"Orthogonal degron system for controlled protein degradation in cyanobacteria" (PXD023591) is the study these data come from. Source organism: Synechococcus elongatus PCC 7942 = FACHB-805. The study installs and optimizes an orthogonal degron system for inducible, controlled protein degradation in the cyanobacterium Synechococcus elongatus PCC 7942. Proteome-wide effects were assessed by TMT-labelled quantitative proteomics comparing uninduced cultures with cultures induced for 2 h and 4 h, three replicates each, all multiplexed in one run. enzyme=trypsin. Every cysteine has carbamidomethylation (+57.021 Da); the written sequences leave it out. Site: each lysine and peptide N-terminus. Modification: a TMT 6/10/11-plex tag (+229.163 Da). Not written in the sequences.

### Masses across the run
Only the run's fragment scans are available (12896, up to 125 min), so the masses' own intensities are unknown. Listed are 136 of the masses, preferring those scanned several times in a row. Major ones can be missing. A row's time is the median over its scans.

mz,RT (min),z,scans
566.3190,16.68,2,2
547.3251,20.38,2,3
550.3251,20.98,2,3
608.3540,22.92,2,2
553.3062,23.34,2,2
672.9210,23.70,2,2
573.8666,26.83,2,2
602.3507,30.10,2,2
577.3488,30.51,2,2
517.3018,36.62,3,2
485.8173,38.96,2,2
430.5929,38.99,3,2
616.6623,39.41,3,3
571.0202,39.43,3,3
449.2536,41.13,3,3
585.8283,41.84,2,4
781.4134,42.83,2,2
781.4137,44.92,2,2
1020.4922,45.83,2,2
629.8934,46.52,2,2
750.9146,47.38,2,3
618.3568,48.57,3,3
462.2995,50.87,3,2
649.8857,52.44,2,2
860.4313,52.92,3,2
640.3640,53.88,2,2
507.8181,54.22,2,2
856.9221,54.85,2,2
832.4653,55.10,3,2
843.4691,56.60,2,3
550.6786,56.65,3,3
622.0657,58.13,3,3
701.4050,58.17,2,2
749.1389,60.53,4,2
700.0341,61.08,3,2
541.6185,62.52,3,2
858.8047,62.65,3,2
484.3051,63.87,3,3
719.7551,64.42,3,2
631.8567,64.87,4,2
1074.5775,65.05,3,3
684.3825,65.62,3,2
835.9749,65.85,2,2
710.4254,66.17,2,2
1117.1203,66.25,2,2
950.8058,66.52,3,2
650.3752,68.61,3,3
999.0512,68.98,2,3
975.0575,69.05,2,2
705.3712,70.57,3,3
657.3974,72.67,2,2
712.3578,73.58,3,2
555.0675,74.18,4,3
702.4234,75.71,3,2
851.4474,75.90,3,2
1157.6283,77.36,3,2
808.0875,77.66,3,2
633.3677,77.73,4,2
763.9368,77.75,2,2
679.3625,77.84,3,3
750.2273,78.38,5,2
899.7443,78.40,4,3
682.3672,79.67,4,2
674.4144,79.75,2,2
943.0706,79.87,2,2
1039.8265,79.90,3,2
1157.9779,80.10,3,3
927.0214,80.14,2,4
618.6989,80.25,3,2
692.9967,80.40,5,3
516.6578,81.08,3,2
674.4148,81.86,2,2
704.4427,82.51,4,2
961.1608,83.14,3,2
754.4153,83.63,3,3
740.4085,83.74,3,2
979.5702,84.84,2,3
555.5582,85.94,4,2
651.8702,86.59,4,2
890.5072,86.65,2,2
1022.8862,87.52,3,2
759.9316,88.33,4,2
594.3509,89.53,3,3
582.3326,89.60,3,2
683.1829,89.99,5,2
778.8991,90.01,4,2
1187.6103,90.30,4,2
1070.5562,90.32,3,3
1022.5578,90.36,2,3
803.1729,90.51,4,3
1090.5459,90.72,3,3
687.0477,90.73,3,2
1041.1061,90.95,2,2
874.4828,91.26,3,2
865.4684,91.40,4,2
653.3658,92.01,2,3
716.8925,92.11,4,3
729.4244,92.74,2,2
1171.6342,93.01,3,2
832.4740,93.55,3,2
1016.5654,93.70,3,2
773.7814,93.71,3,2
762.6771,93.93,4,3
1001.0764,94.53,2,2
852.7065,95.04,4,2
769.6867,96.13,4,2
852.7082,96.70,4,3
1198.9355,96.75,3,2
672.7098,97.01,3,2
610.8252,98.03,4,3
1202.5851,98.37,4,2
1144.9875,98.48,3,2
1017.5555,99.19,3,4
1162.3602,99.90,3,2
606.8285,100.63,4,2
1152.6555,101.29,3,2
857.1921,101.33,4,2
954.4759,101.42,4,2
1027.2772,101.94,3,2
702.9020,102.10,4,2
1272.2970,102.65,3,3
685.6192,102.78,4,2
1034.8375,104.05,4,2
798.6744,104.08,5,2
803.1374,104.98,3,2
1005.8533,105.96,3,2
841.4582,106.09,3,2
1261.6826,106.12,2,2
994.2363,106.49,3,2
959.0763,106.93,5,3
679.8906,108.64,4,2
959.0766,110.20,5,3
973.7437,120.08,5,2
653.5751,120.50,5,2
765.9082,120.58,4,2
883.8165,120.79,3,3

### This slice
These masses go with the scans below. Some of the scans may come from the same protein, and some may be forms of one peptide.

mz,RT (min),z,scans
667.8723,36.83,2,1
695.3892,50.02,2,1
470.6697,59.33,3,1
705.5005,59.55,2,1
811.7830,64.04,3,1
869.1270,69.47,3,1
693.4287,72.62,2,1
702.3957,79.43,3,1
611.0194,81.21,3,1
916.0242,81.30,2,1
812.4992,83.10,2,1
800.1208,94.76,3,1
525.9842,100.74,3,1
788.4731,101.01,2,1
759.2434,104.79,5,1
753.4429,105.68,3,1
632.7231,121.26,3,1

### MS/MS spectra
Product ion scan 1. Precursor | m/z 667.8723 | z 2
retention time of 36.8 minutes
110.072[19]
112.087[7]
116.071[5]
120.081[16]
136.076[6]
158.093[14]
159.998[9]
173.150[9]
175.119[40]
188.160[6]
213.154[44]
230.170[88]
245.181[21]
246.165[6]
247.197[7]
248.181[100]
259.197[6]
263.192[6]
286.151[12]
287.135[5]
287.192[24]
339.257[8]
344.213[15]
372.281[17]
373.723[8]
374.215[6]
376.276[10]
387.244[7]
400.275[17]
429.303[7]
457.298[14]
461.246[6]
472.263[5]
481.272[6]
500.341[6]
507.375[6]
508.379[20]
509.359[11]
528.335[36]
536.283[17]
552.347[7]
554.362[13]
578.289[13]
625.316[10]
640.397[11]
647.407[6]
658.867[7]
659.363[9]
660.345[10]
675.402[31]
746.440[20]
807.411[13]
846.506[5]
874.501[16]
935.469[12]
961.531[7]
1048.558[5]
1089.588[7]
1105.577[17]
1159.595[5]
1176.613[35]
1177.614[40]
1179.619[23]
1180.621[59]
Match: GLQFAQSAGAR [0.99]
Assigned peaks: 175.12: y1; 374.22: y4; 461.25: y5; 660.35: y7; 807.41: y8; 935.47: y9; 1048.56: y10; 287.19: b1; 400.28: b2; 528.34: b3; 675.40: b4; 746.44: b5; 874.50: b6; 961.53: b7; 1089.59: b9; 158.09: y1-NH3; 286.15: y3-NH3; 259.20: a1; 372.28: a2; 500.34: a3; 647.41: a4; 846.51: a6; 658.87: parent-H2O 2+; 659.36: parent-NH3 2+; 287.14: int. AQS; 112.09: imm. R-NH3; 120.08: imm. F; 230.17: intact tag

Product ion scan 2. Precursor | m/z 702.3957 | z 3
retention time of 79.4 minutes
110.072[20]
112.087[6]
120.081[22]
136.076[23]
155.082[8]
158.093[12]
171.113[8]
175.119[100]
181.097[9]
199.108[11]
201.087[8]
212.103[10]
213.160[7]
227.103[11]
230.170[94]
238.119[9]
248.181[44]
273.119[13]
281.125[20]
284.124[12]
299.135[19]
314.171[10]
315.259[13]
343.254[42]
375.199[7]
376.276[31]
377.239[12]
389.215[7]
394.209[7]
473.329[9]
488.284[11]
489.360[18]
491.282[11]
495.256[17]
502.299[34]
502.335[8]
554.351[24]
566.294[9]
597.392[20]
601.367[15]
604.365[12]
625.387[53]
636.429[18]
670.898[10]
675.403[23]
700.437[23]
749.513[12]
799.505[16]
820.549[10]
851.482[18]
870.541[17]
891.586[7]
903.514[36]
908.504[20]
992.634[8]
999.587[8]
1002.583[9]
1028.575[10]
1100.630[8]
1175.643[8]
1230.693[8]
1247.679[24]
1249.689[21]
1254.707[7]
Match: LPNAPEGPTEAVVLVVDR [0.99]
Assigned peaks: 175.12: y1; 389.22: y3; 488.28: y4; 601.37: y5; 700.44: y6; 799.51: y7; 870.54: y8; 999.59: y9; 1100.63: y10; 1254.71: y12; 343.25: b1; 554.35: b3; 625.39: b4; 851.48: b6; 908.50: b7; 158.09: y1-NH3; 273.12: y2-NH3; 315.26: a1; 597.39: a4; 284.12: int. PEG; 314.17: int. VVD; 112.09: imm. R-NH3; 230.17: intact tag

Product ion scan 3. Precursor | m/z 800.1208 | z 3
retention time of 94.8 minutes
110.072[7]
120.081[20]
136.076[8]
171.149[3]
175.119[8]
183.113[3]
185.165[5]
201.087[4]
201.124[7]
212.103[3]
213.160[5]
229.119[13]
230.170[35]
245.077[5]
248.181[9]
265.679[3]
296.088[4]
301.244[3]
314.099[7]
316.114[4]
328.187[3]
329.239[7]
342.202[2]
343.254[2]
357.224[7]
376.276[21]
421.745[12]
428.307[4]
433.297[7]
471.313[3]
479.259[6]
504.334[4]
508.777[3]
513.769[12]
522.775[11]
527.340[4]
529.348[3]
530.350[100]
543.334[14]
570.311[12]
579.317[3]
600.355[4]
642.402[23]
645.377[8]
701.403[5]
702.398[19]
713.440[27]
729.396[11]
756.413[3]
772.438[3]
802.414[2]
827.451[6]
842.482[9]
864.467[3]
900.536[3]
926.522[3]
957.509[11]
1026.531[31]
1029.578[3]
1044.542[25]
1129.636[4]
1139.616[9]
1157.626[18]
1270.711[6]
Match: VVDVAEDSLIVEVVGDPGK [0.99]
Assigned peaks: 376.28: y1; 433.30: y2; 530.35: y3; 265.68: y3 2+; 645.38: y4; 702.40: y5; 900.54: y7; 1029.58: y8; 329.24: b1; 428.31: b2; 543.33: b3; 642.40: b4; 713.44: b5; 842.48: b6; 957.51: b7; 1044.54: b8; 1157.63: b9; 1270.71: b10; 1026.53: b8-H2O; 1139.62: b9-H2O; 301.24: a1; 1129.64: a9; 183.11: int. SL-H2O; 185.17: int. IV-CO; 201.09: int. AE; 201.12: int. SL; 213.16: int. IV; 229.12: int. VE; 245.08: int. ED; 316.11: int. AED; 328.19: int. VEV; 342.20: int. IVE; 230.17: intact tag

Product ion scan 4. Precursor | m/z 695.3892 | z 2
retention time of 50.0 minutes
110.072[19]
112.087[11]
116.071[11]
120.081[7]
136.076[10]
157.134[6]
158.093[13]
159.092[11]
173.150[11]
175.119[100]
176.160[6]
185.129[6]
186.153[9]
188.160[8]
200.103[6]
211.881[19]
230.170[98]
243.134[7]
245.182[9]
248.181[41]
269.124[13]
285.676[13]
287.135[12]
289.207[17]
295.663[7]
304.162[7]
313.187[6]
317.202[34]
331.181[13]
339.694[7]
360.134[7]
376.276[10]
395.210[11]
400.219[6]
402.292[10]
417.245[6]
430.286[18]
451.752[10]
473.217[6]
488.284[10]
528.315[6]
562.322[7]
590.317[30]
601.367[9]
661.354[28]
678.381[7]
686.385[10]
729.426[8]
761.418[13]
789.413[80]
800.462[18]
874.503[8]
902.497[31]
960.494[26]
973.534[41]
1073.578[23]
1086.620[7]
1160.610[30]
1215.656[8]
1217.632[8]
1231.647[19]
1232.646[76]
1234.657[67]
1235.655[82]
Match: SLCAQLALER [0.99]
Assigned peaks: 175.12: y1; 304.16: y2; 417.25: y3; 488.28: y4; 601.37: y5; 729.43: y6; 800.46: y7; 960.49: y8; 1073.58: y9; 317.20: b1; 430.29: b2; 590.32: b3; 661.35: b4; 789.41: b5; 902.50: b6; 973.53: b7; 1086.62: b8; 1215.66: b9; 158.09: y1-NH3; 287.14: y2-NH3; 400.22: y3-NH3; 289.21: a1; 402.29: a2; 562.32: a3; 761.42: a5; 874.50: a6; 686.39: parent-H2O 2+; 157.13: int. LA-CO; 185.13: int. LA; 200.10: int. AQ; 243.13: int. LE; 313.19: int. AQL; 360.13: int. CAQ; 473.22: int. LCAQ; 112.09: imm. R-NH3; 230.17: intact tag

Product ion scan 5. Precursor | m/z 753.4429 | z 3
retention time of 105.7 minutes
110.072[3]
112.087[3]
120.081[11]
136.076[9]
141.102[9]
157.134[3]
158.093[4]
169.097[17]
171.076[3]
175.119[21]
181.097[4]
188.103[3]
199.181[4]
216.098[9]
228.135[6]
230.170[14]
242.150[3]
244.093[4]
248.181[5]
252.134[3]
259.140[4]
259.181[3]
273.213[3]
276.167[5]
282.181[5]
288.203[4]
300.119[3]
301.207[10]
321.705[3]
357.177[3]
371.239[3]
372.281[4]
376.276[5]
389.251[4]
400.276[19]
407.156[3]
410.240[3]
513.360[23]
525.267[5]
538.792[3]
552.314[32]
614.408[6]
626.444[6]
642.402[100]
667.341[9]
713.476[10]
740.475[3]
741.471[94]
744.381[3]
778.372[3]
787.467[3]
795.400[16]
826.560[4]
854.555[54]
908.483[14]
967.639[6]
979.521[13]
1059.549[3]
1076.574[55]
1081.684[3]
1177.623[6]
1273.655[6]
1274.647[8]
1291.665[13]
Match: AVLEVLINTPAIQDYLTR [0.99]
Assigned peaks: 175.12: y1; 276.17: y2; 389.25: y3; 552.31: y4; 667.34: y5; 795.40: y6; 908.48: y7; 979.52: y8; 1076.57: y9; 538.79: y9 2+; 1177.62: y10; 1291.67: y11; 301.21: b1; 400.28: b2; 513.36: b3; 642.40: b4; 741.47: b5; 854.56: b6; 967.64: b7; 1081.68: b8; 158.09: y1-NH3; 259.14: y2-NH3; 371.24: y3-H2O; 778.37: y6-NH3; 1059.55: y9-NH3; 1273.66: y11-H2O; 1274.65: y11-NH3; 273.21: a1; 372.28: a2; 614.41: a4; 713.48: a5; 826.56: a6; 141.10: int. PA-CO; 169.10: int. PA; 188.10: int. NT-CO; 216.10: int. NT; 228.14: int. IN; 242.15: int. IQ; 244.09: int. QD; 282.18: int. PAI; 357.18: int. IQD; 407.16: int. QDY; 410.24: int. PAIQ; 525.27: int. PAIQD; 112.09: imm. R-NH3; 136.08: imm. Y; 230.17: intact tag

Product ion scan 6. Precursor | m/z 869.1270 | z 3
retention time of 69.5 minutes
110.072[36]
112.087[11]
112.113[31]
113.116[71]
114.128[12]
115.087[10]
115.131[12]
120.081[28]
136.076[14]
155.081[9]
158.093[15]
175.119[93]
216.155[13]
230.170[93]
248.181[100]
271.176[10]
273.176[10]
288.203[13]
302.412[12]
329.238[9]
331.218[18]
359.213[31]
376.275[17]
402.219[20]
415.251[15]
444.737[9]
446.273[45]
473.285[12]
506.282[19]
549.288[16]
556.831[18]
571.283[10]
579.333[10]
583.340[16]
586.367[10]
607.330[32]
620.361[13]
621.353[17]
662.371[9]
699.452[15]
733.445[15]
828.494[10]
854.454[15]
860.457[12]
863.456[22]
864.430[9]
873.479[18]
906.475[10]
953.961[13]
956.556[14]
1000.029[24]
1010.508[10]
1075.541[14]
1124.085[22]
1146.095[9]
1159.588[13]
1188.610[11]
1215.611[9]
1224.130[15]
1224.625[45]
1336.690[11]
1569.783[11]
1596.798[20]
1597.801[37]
Match: EFTPTTLSEEERQELLGQLR [0.99]
Assigned peaks: 175.12: y1; 288.20: y2; 473.29: y4; 586.37: y5; 699.45: y6; 828.49: y7; 956.56: y8; 556.83: y9 2+; 621.35: y10 2+; 1000.03: y17 2+; 1124.09: y19 2+; 359.21: b1; 506.28: b2; 607.33: b3; 906.48: b6; 953.96: b14 2+; 1010.51: b15 2+; 1159.59: b18 2+; 158.09: y1-NH3; 271.18: y2-NH3; 1569.78: y13-NH3; 331.22: a1; 579.33: a3; 863.46: parent-NH3 3+; 112.09: imm. R-NH3; 120.08: imm. F; 230.17: intact tag

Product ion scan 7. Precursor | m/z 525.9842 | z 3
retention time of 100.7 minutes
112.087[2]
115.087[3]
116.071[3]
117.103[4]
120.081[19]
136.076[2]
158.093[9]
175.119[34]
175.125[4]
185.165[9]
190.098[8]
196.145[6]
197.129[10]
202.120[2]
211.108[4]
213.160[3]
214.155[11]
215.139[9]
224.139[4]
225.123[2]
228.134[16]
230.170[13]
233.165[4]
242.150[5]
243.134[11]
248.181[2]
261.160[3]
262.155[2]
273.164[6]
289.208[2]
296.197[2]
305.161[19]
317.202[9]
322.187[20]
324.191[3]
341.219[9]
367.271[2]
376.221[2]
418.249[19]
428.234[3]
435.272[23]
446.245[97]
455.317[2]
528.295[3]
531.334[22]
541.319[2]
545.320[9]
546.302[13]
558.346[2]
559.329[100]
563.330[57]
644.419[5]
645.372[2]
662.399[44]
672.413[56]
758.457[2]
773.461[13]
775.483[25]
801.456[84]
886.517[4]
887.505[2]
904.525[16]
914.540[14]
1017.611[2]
Match: SEILELVQIFR [0.99]
Assigned peaks: 175.12: y1; 322.19: y2; 435.27: y3; 563.33: y4; 662.40: y5; 775.48: y6; 904.53: y7; 1017.61: y8; 317.20: b1; 446.25: b2; 559.33: b3; 672.41: b4; 801.46: b5; 914.54: b6; 158.09: y1-NH3; 305.16: y2-NH3; 545.32: y4-H2O; 546.30: y4-NH3; 645.37: y5-NH3; 758.46: y6-NH3; 886.52: y7-H2O; 887.51: y7-NH3; 428.23: b2-H2O; 541.32: b3-H2O; 289.21: a1; 418.25: a2; 531.33: a3; 644.42: a4; 773.46: a5; 185.17: int. LV-CO; 213.16: int. LV; 214.16: int. QI-CO; 215.14: int. EI-CO; 225.12: int. EI-H2O; 228.13: int. VQ; 233.17: int. IF-CO; 242.15: int. QI; 243.13: int. EI; 261.16: int. IF; 341.22: int. LVQ; 112.09: imm. R-NH3; 120.08: imm. F; 230.17: intact tag

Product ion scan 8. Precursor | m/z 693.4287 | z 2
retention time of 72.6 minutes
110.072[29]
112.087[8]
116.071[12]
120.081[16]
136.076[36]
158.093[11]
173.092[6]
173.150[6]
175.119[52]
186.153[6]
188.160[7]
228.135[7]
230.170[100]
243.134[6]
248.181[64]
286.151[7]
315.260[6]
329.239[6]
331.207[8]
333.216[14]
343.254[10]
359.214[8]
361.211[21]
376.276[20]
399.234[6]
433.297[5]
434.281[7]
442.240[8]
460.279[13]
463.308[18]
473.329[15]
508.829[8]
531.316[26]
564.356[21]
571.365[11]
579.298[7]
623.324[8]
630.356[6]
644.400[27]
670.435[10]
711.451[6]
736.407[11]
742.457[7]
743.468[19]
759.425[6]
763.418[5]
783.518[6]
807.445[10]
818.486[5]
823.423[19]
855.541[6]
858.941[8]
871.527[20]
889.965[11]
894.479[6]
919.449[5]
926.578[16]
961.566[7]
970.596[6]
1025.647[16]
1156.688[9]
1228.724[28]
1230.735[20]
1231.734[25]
Match: MVAIVQVLQR [0.99]
Assigned peaks: 175.12: y1; 742.46: y6; 855.54: y7; 926.58: y8; 1025.65: y9; 361.21: b1; 460.28: b2; 531.32: b3; 644.40: b4; 743.47: b5; 871.53: b6; 970.60: b7; 158.09: y1-NH3; 286.15: y2-NH3; 399.23: y3-NH3; 333.22: a1; 112.09: imm. R-NH3; 230.17: intact tag

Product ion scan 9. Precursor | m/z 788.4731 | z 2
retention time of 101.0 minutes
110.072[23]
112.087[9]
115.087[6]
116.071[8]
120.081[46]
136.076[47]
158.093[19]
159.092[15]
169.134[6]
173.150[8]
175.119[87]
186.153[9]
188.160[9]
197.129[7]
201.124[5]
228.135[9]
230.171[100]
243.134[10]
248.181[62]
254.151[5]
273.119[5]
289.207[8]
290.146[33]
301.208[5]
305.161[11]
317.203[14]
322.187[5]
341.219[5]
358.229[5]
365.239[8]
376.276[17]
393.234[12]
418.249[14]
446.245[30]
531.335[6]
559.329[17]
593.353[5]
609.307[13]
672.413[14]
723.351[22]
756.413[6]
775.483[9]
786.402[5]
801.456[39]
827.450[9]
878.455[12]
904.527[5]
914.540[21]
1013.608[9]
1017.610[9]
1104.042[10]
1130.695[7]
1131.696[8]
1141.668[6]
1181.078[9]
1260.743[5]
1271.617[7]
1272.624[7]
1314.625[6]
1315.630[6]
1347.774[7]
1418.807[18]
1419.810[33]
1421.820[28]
Same neutral mass as scan 7, at another charge and at about the same time. Shared peaks include scan 7's b4, b5, b6, y1, y2, y6, y7 and y8.
Match: SEILELVQIFR [0.99]
Assigned peaks: 175.12: y1; 322.19: y2; 775.48: y6; 904.53: y7; 1017.61: y8; 1130.70: y9; 317.20: b1; 446.25: b2; 559.33: b3; 672.41: b4; 801.46: b5; 914.54: b6; 1013.61: b7; 1141.67: b8; 158.09: y1-NH3; 305.16: y2-NH3; 289.21: a1; 418.25: a2; 531.34: a3; 341.22: int. LVQ; 112.09: imm. R-NH3; 120.08: imm. F; 230.17: intact tag; 1131.70: y9 M+1

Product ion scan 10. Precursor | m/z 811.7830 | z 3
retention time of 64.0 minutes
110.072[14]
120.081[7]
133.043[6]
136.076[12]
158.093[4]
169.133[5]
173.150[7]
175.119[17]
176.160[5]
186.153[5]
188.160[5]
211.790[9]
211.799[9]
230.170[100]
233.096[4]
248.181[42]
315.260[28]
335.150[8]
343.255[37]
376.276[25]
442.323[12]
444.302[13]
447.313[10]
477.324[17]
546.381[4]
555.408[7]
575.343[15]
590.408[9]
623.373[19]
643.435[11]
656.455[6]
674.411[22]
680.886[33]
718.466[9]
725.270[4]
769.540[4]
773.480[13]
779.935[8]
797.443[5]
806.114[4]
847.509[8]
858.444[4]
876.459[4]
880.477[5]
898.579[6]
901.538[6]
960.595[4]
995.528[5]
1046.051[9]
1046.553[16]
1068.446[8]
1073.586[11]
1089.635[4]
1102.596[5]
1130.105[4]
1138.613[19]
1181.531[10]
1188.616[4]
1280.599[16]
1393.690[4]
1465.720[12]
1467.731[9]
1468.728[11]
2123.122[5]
Match: ITMVVQGDDREIEQITK [0.99]
Assigned peaks: 376.28: y1; 477.32: y2; 590.41: y3; 718.47: y4; 847.51: y5; 960.60: y6; 1089.64: y7; 623.37: y8 2+; 680.89: y9 2+; 880.48: y13 2+; 995.53: y15 2+; 1046.05: y16 2+; 343.26: b1; 444.30: b2; 575.34: b3; 674.41: b4; 773.48: b5; 901.54: b6; 1073.59: b8; 1188.62: b9; 858.44: b13 2+; 315.26: a1; 806.11: parent-NH3 3+; 230.17: intact tag; 1046.55: y16 2+ M+1

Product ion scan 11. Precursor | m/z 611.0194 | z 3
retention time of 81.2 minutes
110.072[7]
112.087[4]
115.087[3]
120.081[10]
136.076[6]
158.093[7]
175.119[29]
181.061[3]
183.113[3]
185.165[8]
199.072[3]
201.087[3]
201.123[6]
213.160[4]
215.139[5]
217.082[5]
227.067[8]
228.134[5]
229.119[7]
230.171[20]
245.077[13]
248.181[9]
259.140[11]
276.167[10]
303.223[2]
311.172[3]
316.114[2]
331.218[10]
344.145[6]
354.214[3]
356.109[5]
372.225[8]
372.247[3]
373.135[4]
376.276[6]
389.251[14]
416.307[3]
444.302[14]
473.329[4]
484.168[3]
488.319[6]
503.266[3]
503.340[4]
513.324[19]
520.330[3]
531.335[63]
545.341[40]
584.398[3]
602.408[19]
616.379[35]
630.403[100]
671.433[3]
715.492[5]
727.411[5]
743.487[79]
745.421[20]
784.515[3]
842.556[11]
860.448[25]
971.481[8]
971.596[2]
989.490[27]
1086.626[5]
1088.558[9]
Match: TLSVLVEDEAGVLTR [0.99]
Assigned peaks: 175.12: y1; 276.17: y2; 389.25: y3; 488.32: y4; 545.34: y5; 616.38: y6; 745.42: y7; 860.45: y8; 989.49: y9; 1088.56: y10; 331.22: b1; 444.30: b2; 531.34: b3; 630.40: b4; 743.49: b5; 842.56: b6; 971.60: b7; 1086.63: b8; 158.09: y1-NH3; 259.14: y2-NH3; 372.23: y3-NH3; 727.41: y7-H2O; 971.48: y9-H2O; 513.32: b3-H2O; 303.22: a1; 416.31: a2; 503.34: a3; 602.41: a4; 715.49: a5; 183.11: int. LS-H2O; 185.17: int. VL-CO; 201.09: int. EA; 201.12: int. LS; 213.16: int. VL; 215.14: int. LT; 217.08: int. ED-CO; 227.07: int. ED-H2O; 228.13: int. AGV; 229.12: int. VE; 245.08: int. ED; 316.11: int. DEA; 344.15: int. VED; 373.14: int. DEAG; 112.09: imm. R-NH3; 230.17: intact tag

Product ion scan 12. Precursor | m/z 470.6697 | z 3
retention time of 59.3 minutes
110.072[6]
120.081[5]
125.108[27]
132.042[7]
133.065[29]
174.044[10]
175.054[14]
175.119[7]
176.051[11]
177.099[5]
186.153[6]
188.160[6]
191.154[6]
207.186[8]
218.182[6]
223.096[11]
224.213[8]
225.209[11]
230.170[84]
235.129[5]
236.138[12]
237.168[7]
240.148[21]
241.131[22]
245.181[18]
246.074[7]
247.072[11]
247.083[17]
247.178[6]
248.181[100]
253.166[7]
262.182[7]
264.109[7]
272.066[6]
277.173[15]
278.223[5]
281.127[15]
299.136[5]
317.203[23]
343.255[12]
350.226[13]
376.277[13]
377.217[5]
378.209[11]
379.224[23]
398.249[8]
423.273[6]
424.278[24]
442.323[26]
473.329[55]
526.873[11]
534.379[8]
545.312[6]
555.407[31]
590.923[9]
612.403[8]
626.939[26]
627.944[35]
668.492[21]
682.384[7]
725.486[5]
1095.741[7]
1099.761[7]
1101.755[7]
Match: LVLILRPK [0.99]
Assigned peaks: 376.28: y1; 473.33: y2; 237.17: y2 2+; 534.38: y7 2+; 343.26: b1; 442.32: b2; 555.41: b3; 668.49: b4; 612.40: y3-NH3; 725.49: y4-NH3; 230.17: intact tag

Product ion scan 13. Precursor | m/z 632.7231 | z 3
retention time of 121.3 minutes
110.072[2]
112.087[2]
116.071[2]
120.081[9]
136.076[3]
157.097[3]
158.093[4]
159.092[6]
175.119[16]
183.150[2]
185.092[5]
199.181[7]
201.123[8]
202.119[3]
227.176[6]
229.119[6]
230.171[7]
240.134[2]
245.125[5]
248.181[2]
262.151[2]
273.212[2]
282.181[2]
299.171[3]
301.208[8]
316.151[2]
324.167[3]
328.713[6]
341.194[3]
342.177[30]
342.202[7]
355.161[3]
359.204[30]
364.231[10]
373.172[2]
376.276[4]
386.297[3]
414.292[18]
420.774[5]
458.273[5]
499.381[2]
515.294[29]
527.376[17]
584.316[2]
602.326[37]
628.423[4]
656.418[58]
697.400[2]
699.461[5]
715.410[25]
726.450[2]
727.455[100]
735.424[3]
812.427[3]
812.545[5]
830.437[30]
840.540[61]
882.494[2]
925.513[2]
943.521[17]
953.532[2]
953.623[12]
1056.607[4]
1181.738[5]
Match: ALIEALLLDLSGVPSR [0.90]
Assigned peaks: 175.12: y1; 262.15: y2; 359.20: y3; 458.27: y4; 515.29: y5; 602.33: y6; 715.41: y7; 830.44: y8; 943.52: y9; 1056.61: y10; 301.21: b1; 414.29: b2; 527.38: b3; 656.42: b4; 727.46: b5; 840.54: b6; 953.62: b7; 1181.74: b9; 158.09: y1-NH3; 245.13: y2-NH3; 341.19: y3-H2O; 342.18: y3-NH3; 584.32: y6-H2O; 697.40: y7-H2O; 812.43: y8-H2O; 925.51: y9-H2O; 273.21: a1; 386.30: a2; 499.38: a3; 628.42: a4; 699.46: a5; 812.55: a6; 157.10: int. GV; 185.09: int. PS; 199.18: int. LI-CO; 201.12: int. LS; 227.18: int. LI; 229.12: int. LD; 316.15: int. DLS; 342.20: int. LLD; 373.17: int. DLSG; 112.09: imm. R-NH3; 230.17: intact tag

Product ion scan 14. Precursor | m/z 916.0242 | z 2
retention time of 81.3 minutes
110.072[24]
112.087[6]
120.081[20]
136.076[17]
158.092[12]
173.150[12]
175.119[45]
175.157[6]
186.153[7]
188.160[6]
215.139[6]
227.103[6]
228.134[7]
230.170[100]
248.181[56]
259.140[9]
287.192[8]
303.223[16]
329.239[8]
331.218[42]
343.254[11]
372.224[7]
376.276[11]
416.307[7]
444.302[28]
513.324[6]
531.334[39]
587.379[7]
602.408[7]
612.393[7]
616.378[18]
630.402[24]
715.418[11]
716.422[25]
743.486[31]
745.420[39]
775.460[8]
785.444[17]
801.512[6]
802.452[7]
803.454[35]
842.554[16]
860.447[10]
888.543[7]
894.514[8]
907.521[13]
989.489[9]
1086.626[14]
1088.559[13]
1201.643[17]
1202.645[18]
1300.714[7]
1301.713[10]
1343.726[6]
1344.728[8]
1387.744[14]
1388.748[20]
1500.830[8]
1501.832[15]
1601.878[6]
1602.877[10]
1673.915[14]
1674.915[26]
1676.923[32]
The same neutral mass as scan 11, at another charge and at about the same time. The peaks in common include that scan's b6, b8, y1, y6, y7, y8, y9 and y10.
Match: TLSVLVEDEAGVLTR [0.99]
Assigned peaks: 175.12: y1; 616.38: y6; 745.42: y7; 860.45: y8; 989.49: y9; 1088.56: y10; 1201.64: y11; 1300.71: y12; 1387.74: y13; 1500.83: y14; 331.22: b1; 444.30: b2; 531.33: b3; 630.40: b4; 743.49: b5; 842.55: b6; 1086.63: b8; 1343.73: b11; 158.09: y1-NH3; 259.14: y2-NH3; 372.22: y3-NH3; 513.32: b3-H2O; 612.39: b4-H2O; 303.22: a1; 416.31: a2; 602.41: a4; 215.14: int. LT; 228.13: int. AGV; 112.09: imm. R-NH3; 230.17: intact tag; 1202.65: y11 M+1; 1301.71: y12 M+1; 1344.73: b11 M+1; 1388.75: y13 M+1; 1501.83: y14 M+1

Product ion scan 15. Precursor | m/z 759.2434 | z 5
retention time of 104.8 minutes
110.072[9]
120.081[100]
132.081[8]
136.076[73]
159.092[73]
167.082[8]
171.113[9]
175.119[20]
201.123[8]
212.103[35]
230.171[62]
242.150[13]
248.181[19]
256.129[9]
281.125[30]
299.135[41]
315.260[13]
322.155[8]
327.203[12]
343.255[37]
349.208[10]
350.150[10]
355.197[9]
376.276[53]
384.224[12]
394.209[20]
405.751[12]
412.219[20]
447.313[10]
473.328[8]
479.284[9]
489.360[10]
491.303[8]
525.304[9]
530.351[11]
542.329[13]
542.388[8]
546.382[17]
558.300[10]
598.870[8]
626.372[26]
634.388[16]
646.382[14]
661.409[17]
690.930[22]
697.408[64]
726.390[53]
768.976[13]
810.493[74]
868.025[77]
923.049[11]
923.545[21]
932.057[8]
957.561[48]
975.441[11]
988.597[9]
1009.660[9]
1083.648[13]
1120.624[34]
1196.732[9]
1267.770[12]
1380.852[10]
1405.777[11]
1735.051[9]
Match: IPGEALFYWVPNSIIQPTGVLAIKPAPATNR [0.99]
Assigned peaks: 175.12: y1; 558.30: y5; 726.39: y7; 1083.65: y8; 542.33: y8 2+; 1196.73: y9; 598.87: y9 2+; 1267.77: y10; 634.39: y10 2+; 1380.85: y11; 690.93: y11 2+; 768.98: y13 2+; 1735.05: y15; 868.03: y15 2+; 932.06: y16 2+; 988.60: y17 2+; 343.26: b1; 626.37: b4; 697.41: b5; 810.49: b6; 957.56: b7; 1120.62: b8; 1405.78: b10; 923.05: y16-H2O 2+; 923.55: y16-NH3 2+; 315.26: a1; 201.12: int. SI; 212.10: int. PN; 242.15: int. IQ; 256.13: int. PTG; 281.13: int. PNS-H2O; 299.14: int. PNS; 322.16: int. YW-CO; 350.15: int. YW; 355.20: int. PTGV; 412.22: int. PNSI; 525.30: int. PNSII; 542.39: int. AIK; 120.08: imm. F; 136.08: imm. Y; 159.09: imm. W; 230.17: intact tag

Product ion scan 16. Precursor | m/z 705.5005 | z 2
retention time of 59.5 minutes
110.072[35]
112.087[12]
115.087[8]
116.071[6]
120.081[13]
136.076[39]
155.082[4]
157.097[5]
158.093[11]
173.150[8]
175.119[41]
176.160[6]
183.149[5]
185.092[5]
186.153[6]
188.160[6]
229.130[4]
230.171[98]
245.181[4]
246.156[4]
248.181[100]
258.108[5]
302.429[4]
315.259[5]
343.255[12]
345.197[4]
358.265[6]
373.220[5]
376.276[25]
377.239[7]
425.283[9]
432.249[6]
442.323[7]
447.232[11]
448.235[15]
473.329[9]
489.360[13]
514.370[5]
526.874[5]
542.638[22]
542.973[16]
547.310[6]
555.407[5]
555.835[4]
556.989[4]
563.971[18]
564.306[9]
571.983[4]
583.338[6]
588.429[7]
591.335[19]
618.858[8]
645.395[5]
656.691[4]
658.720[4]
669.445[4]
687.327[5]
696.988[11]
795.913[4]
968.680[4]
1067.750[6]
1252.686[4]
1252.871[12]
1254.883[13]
The same neutral mass as scan 12, in a different charge state and at about the same time. The peaks in common include scan 12's b1, b2, b3, y1 and y2.
Match: LVLILRPK [0.90]
Assigned peaks: 376.28: y1; 473.33: y2; 968.68: y6; 1067.75: y7; 343.26: b1; 442.32: b2; 555.41: b3; 358.27: y1-H2O; 315.26: a1; 696.99: parent-NH3 2+; 112.09: imm. R-NH3; 230.17: intact tag

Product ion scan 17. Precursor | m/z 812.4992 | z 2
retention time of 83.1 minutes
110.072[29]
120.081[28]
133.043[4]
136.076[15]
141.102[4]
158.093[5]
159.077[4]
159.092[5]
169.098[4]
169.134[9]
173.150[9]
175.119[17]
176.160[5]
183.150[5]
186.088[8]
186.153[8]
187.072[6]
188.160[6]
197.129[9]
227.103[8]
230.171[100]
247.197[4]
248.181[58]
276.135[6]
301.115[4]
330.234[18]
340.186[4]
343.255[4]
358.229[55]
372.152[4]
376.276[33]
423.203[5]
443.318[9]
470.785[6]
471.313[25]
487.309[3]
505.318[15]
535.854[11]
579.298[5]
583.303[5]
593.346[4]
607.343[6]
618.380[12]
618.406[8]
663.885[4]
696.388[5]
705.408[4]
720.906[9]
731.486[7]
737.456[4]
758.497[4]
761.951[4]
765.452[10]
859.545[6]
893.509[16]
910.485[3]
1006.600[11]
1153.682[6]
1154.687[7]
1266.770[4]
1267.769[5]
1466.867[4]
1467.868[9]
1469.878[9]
Match: QIFFQIIEK [0.99]
Assigned peaks: 376.28: y1; 505.32: y2; 618.41: y3; 731.49: y4; 859.55: y5; 1153.68: y7; 1266.77: y8; 358.23: b1; 471.31: b2; 618.38: b3; 765.45: b4; 893.51: b5; 1006.60: b6; 487.31: y2-H2O; 330.23: a1; 443.32: a2; 737.46: a4; 423.20: int. FFQ; 120.08: imm. F; 230.17: intact tag; 1154.69: y7 M+1; 1267.77: y8 M+1

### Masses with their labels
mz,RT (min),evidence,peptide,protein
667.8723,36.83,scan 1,GLQFAQSAGAR,raf1
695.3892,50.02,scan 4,SLCAQLALER,raf1
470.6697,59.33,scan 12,LVLILRPK,raf1
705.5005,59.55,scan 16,LVLILRPK,raf1
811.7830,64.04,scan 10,ITMVVQGDDREIEQITK,Acetolactate synthase small subunit (Q31KF5)
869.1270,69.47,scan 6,EFTPTTLSEEERQELLGQLR,raf1
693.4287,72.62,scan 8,MVAIVQVLQR,Acetolactate synthase small subunit (Q31KF5)
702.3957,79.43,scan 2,LPNAPEGPTEAVVLVVDR,raf1
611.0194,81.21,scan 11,TLSVLVEDEAGVLTR,Acetolactate synthase small subunit (Q31KF5)
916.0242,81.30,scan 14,TLSVLVEDEAGVLTR,Acetolactate synthase small subunit (Q31KF5)
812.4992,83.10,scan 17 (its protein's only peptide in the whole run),QIFFQIIEK,Uncharacterized protein (Q31RW5) (rests on one peptide)
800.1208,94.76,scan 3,VVDVAEDSLIVEVVGDPGK,Acetolactate synthase small subunit (Q31KF5)
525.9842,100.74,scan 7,SEILELVQIFR,Acetolactate synthase small subunit (Q31KF5)
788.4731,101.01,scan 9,SEILELVQIFR,Acetolactate synthase small subunit (Q31KF5)
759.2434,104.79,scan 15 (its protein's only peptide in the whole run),IPGEALFYWVPNSIIQPTGVLAIKPAPATNR,Uncharacterized protein (Q31QR2) (rests on one peptide)
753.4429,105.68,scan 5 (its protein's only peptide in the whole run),AVLEVLINTPAIQDYLTR,Twitching motility protein (Q31PZ1) (rests on one peptide)
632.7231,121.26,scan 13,ALIEALLLDLSGVPSR,raf1

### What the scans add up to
- Scans 1, 2, 4, 6, 12, 13 and 16: 6 peptides of RuBisCO accumulation factor 1 (raf1, Q31Q05). These scans cover residues 3-22, 105-114, 173-199, 280-297 and 333-340 of its 356 residues.
- Scans 3, 7, 8, 9, 10, 11 and 14: 5 peptides of Acetolactate synthase small subunit (Synpcc7942_2434, Q31KF5). These scans cover residues 4-18, 46-62, 99-109 and 112-140 of its 172 residues.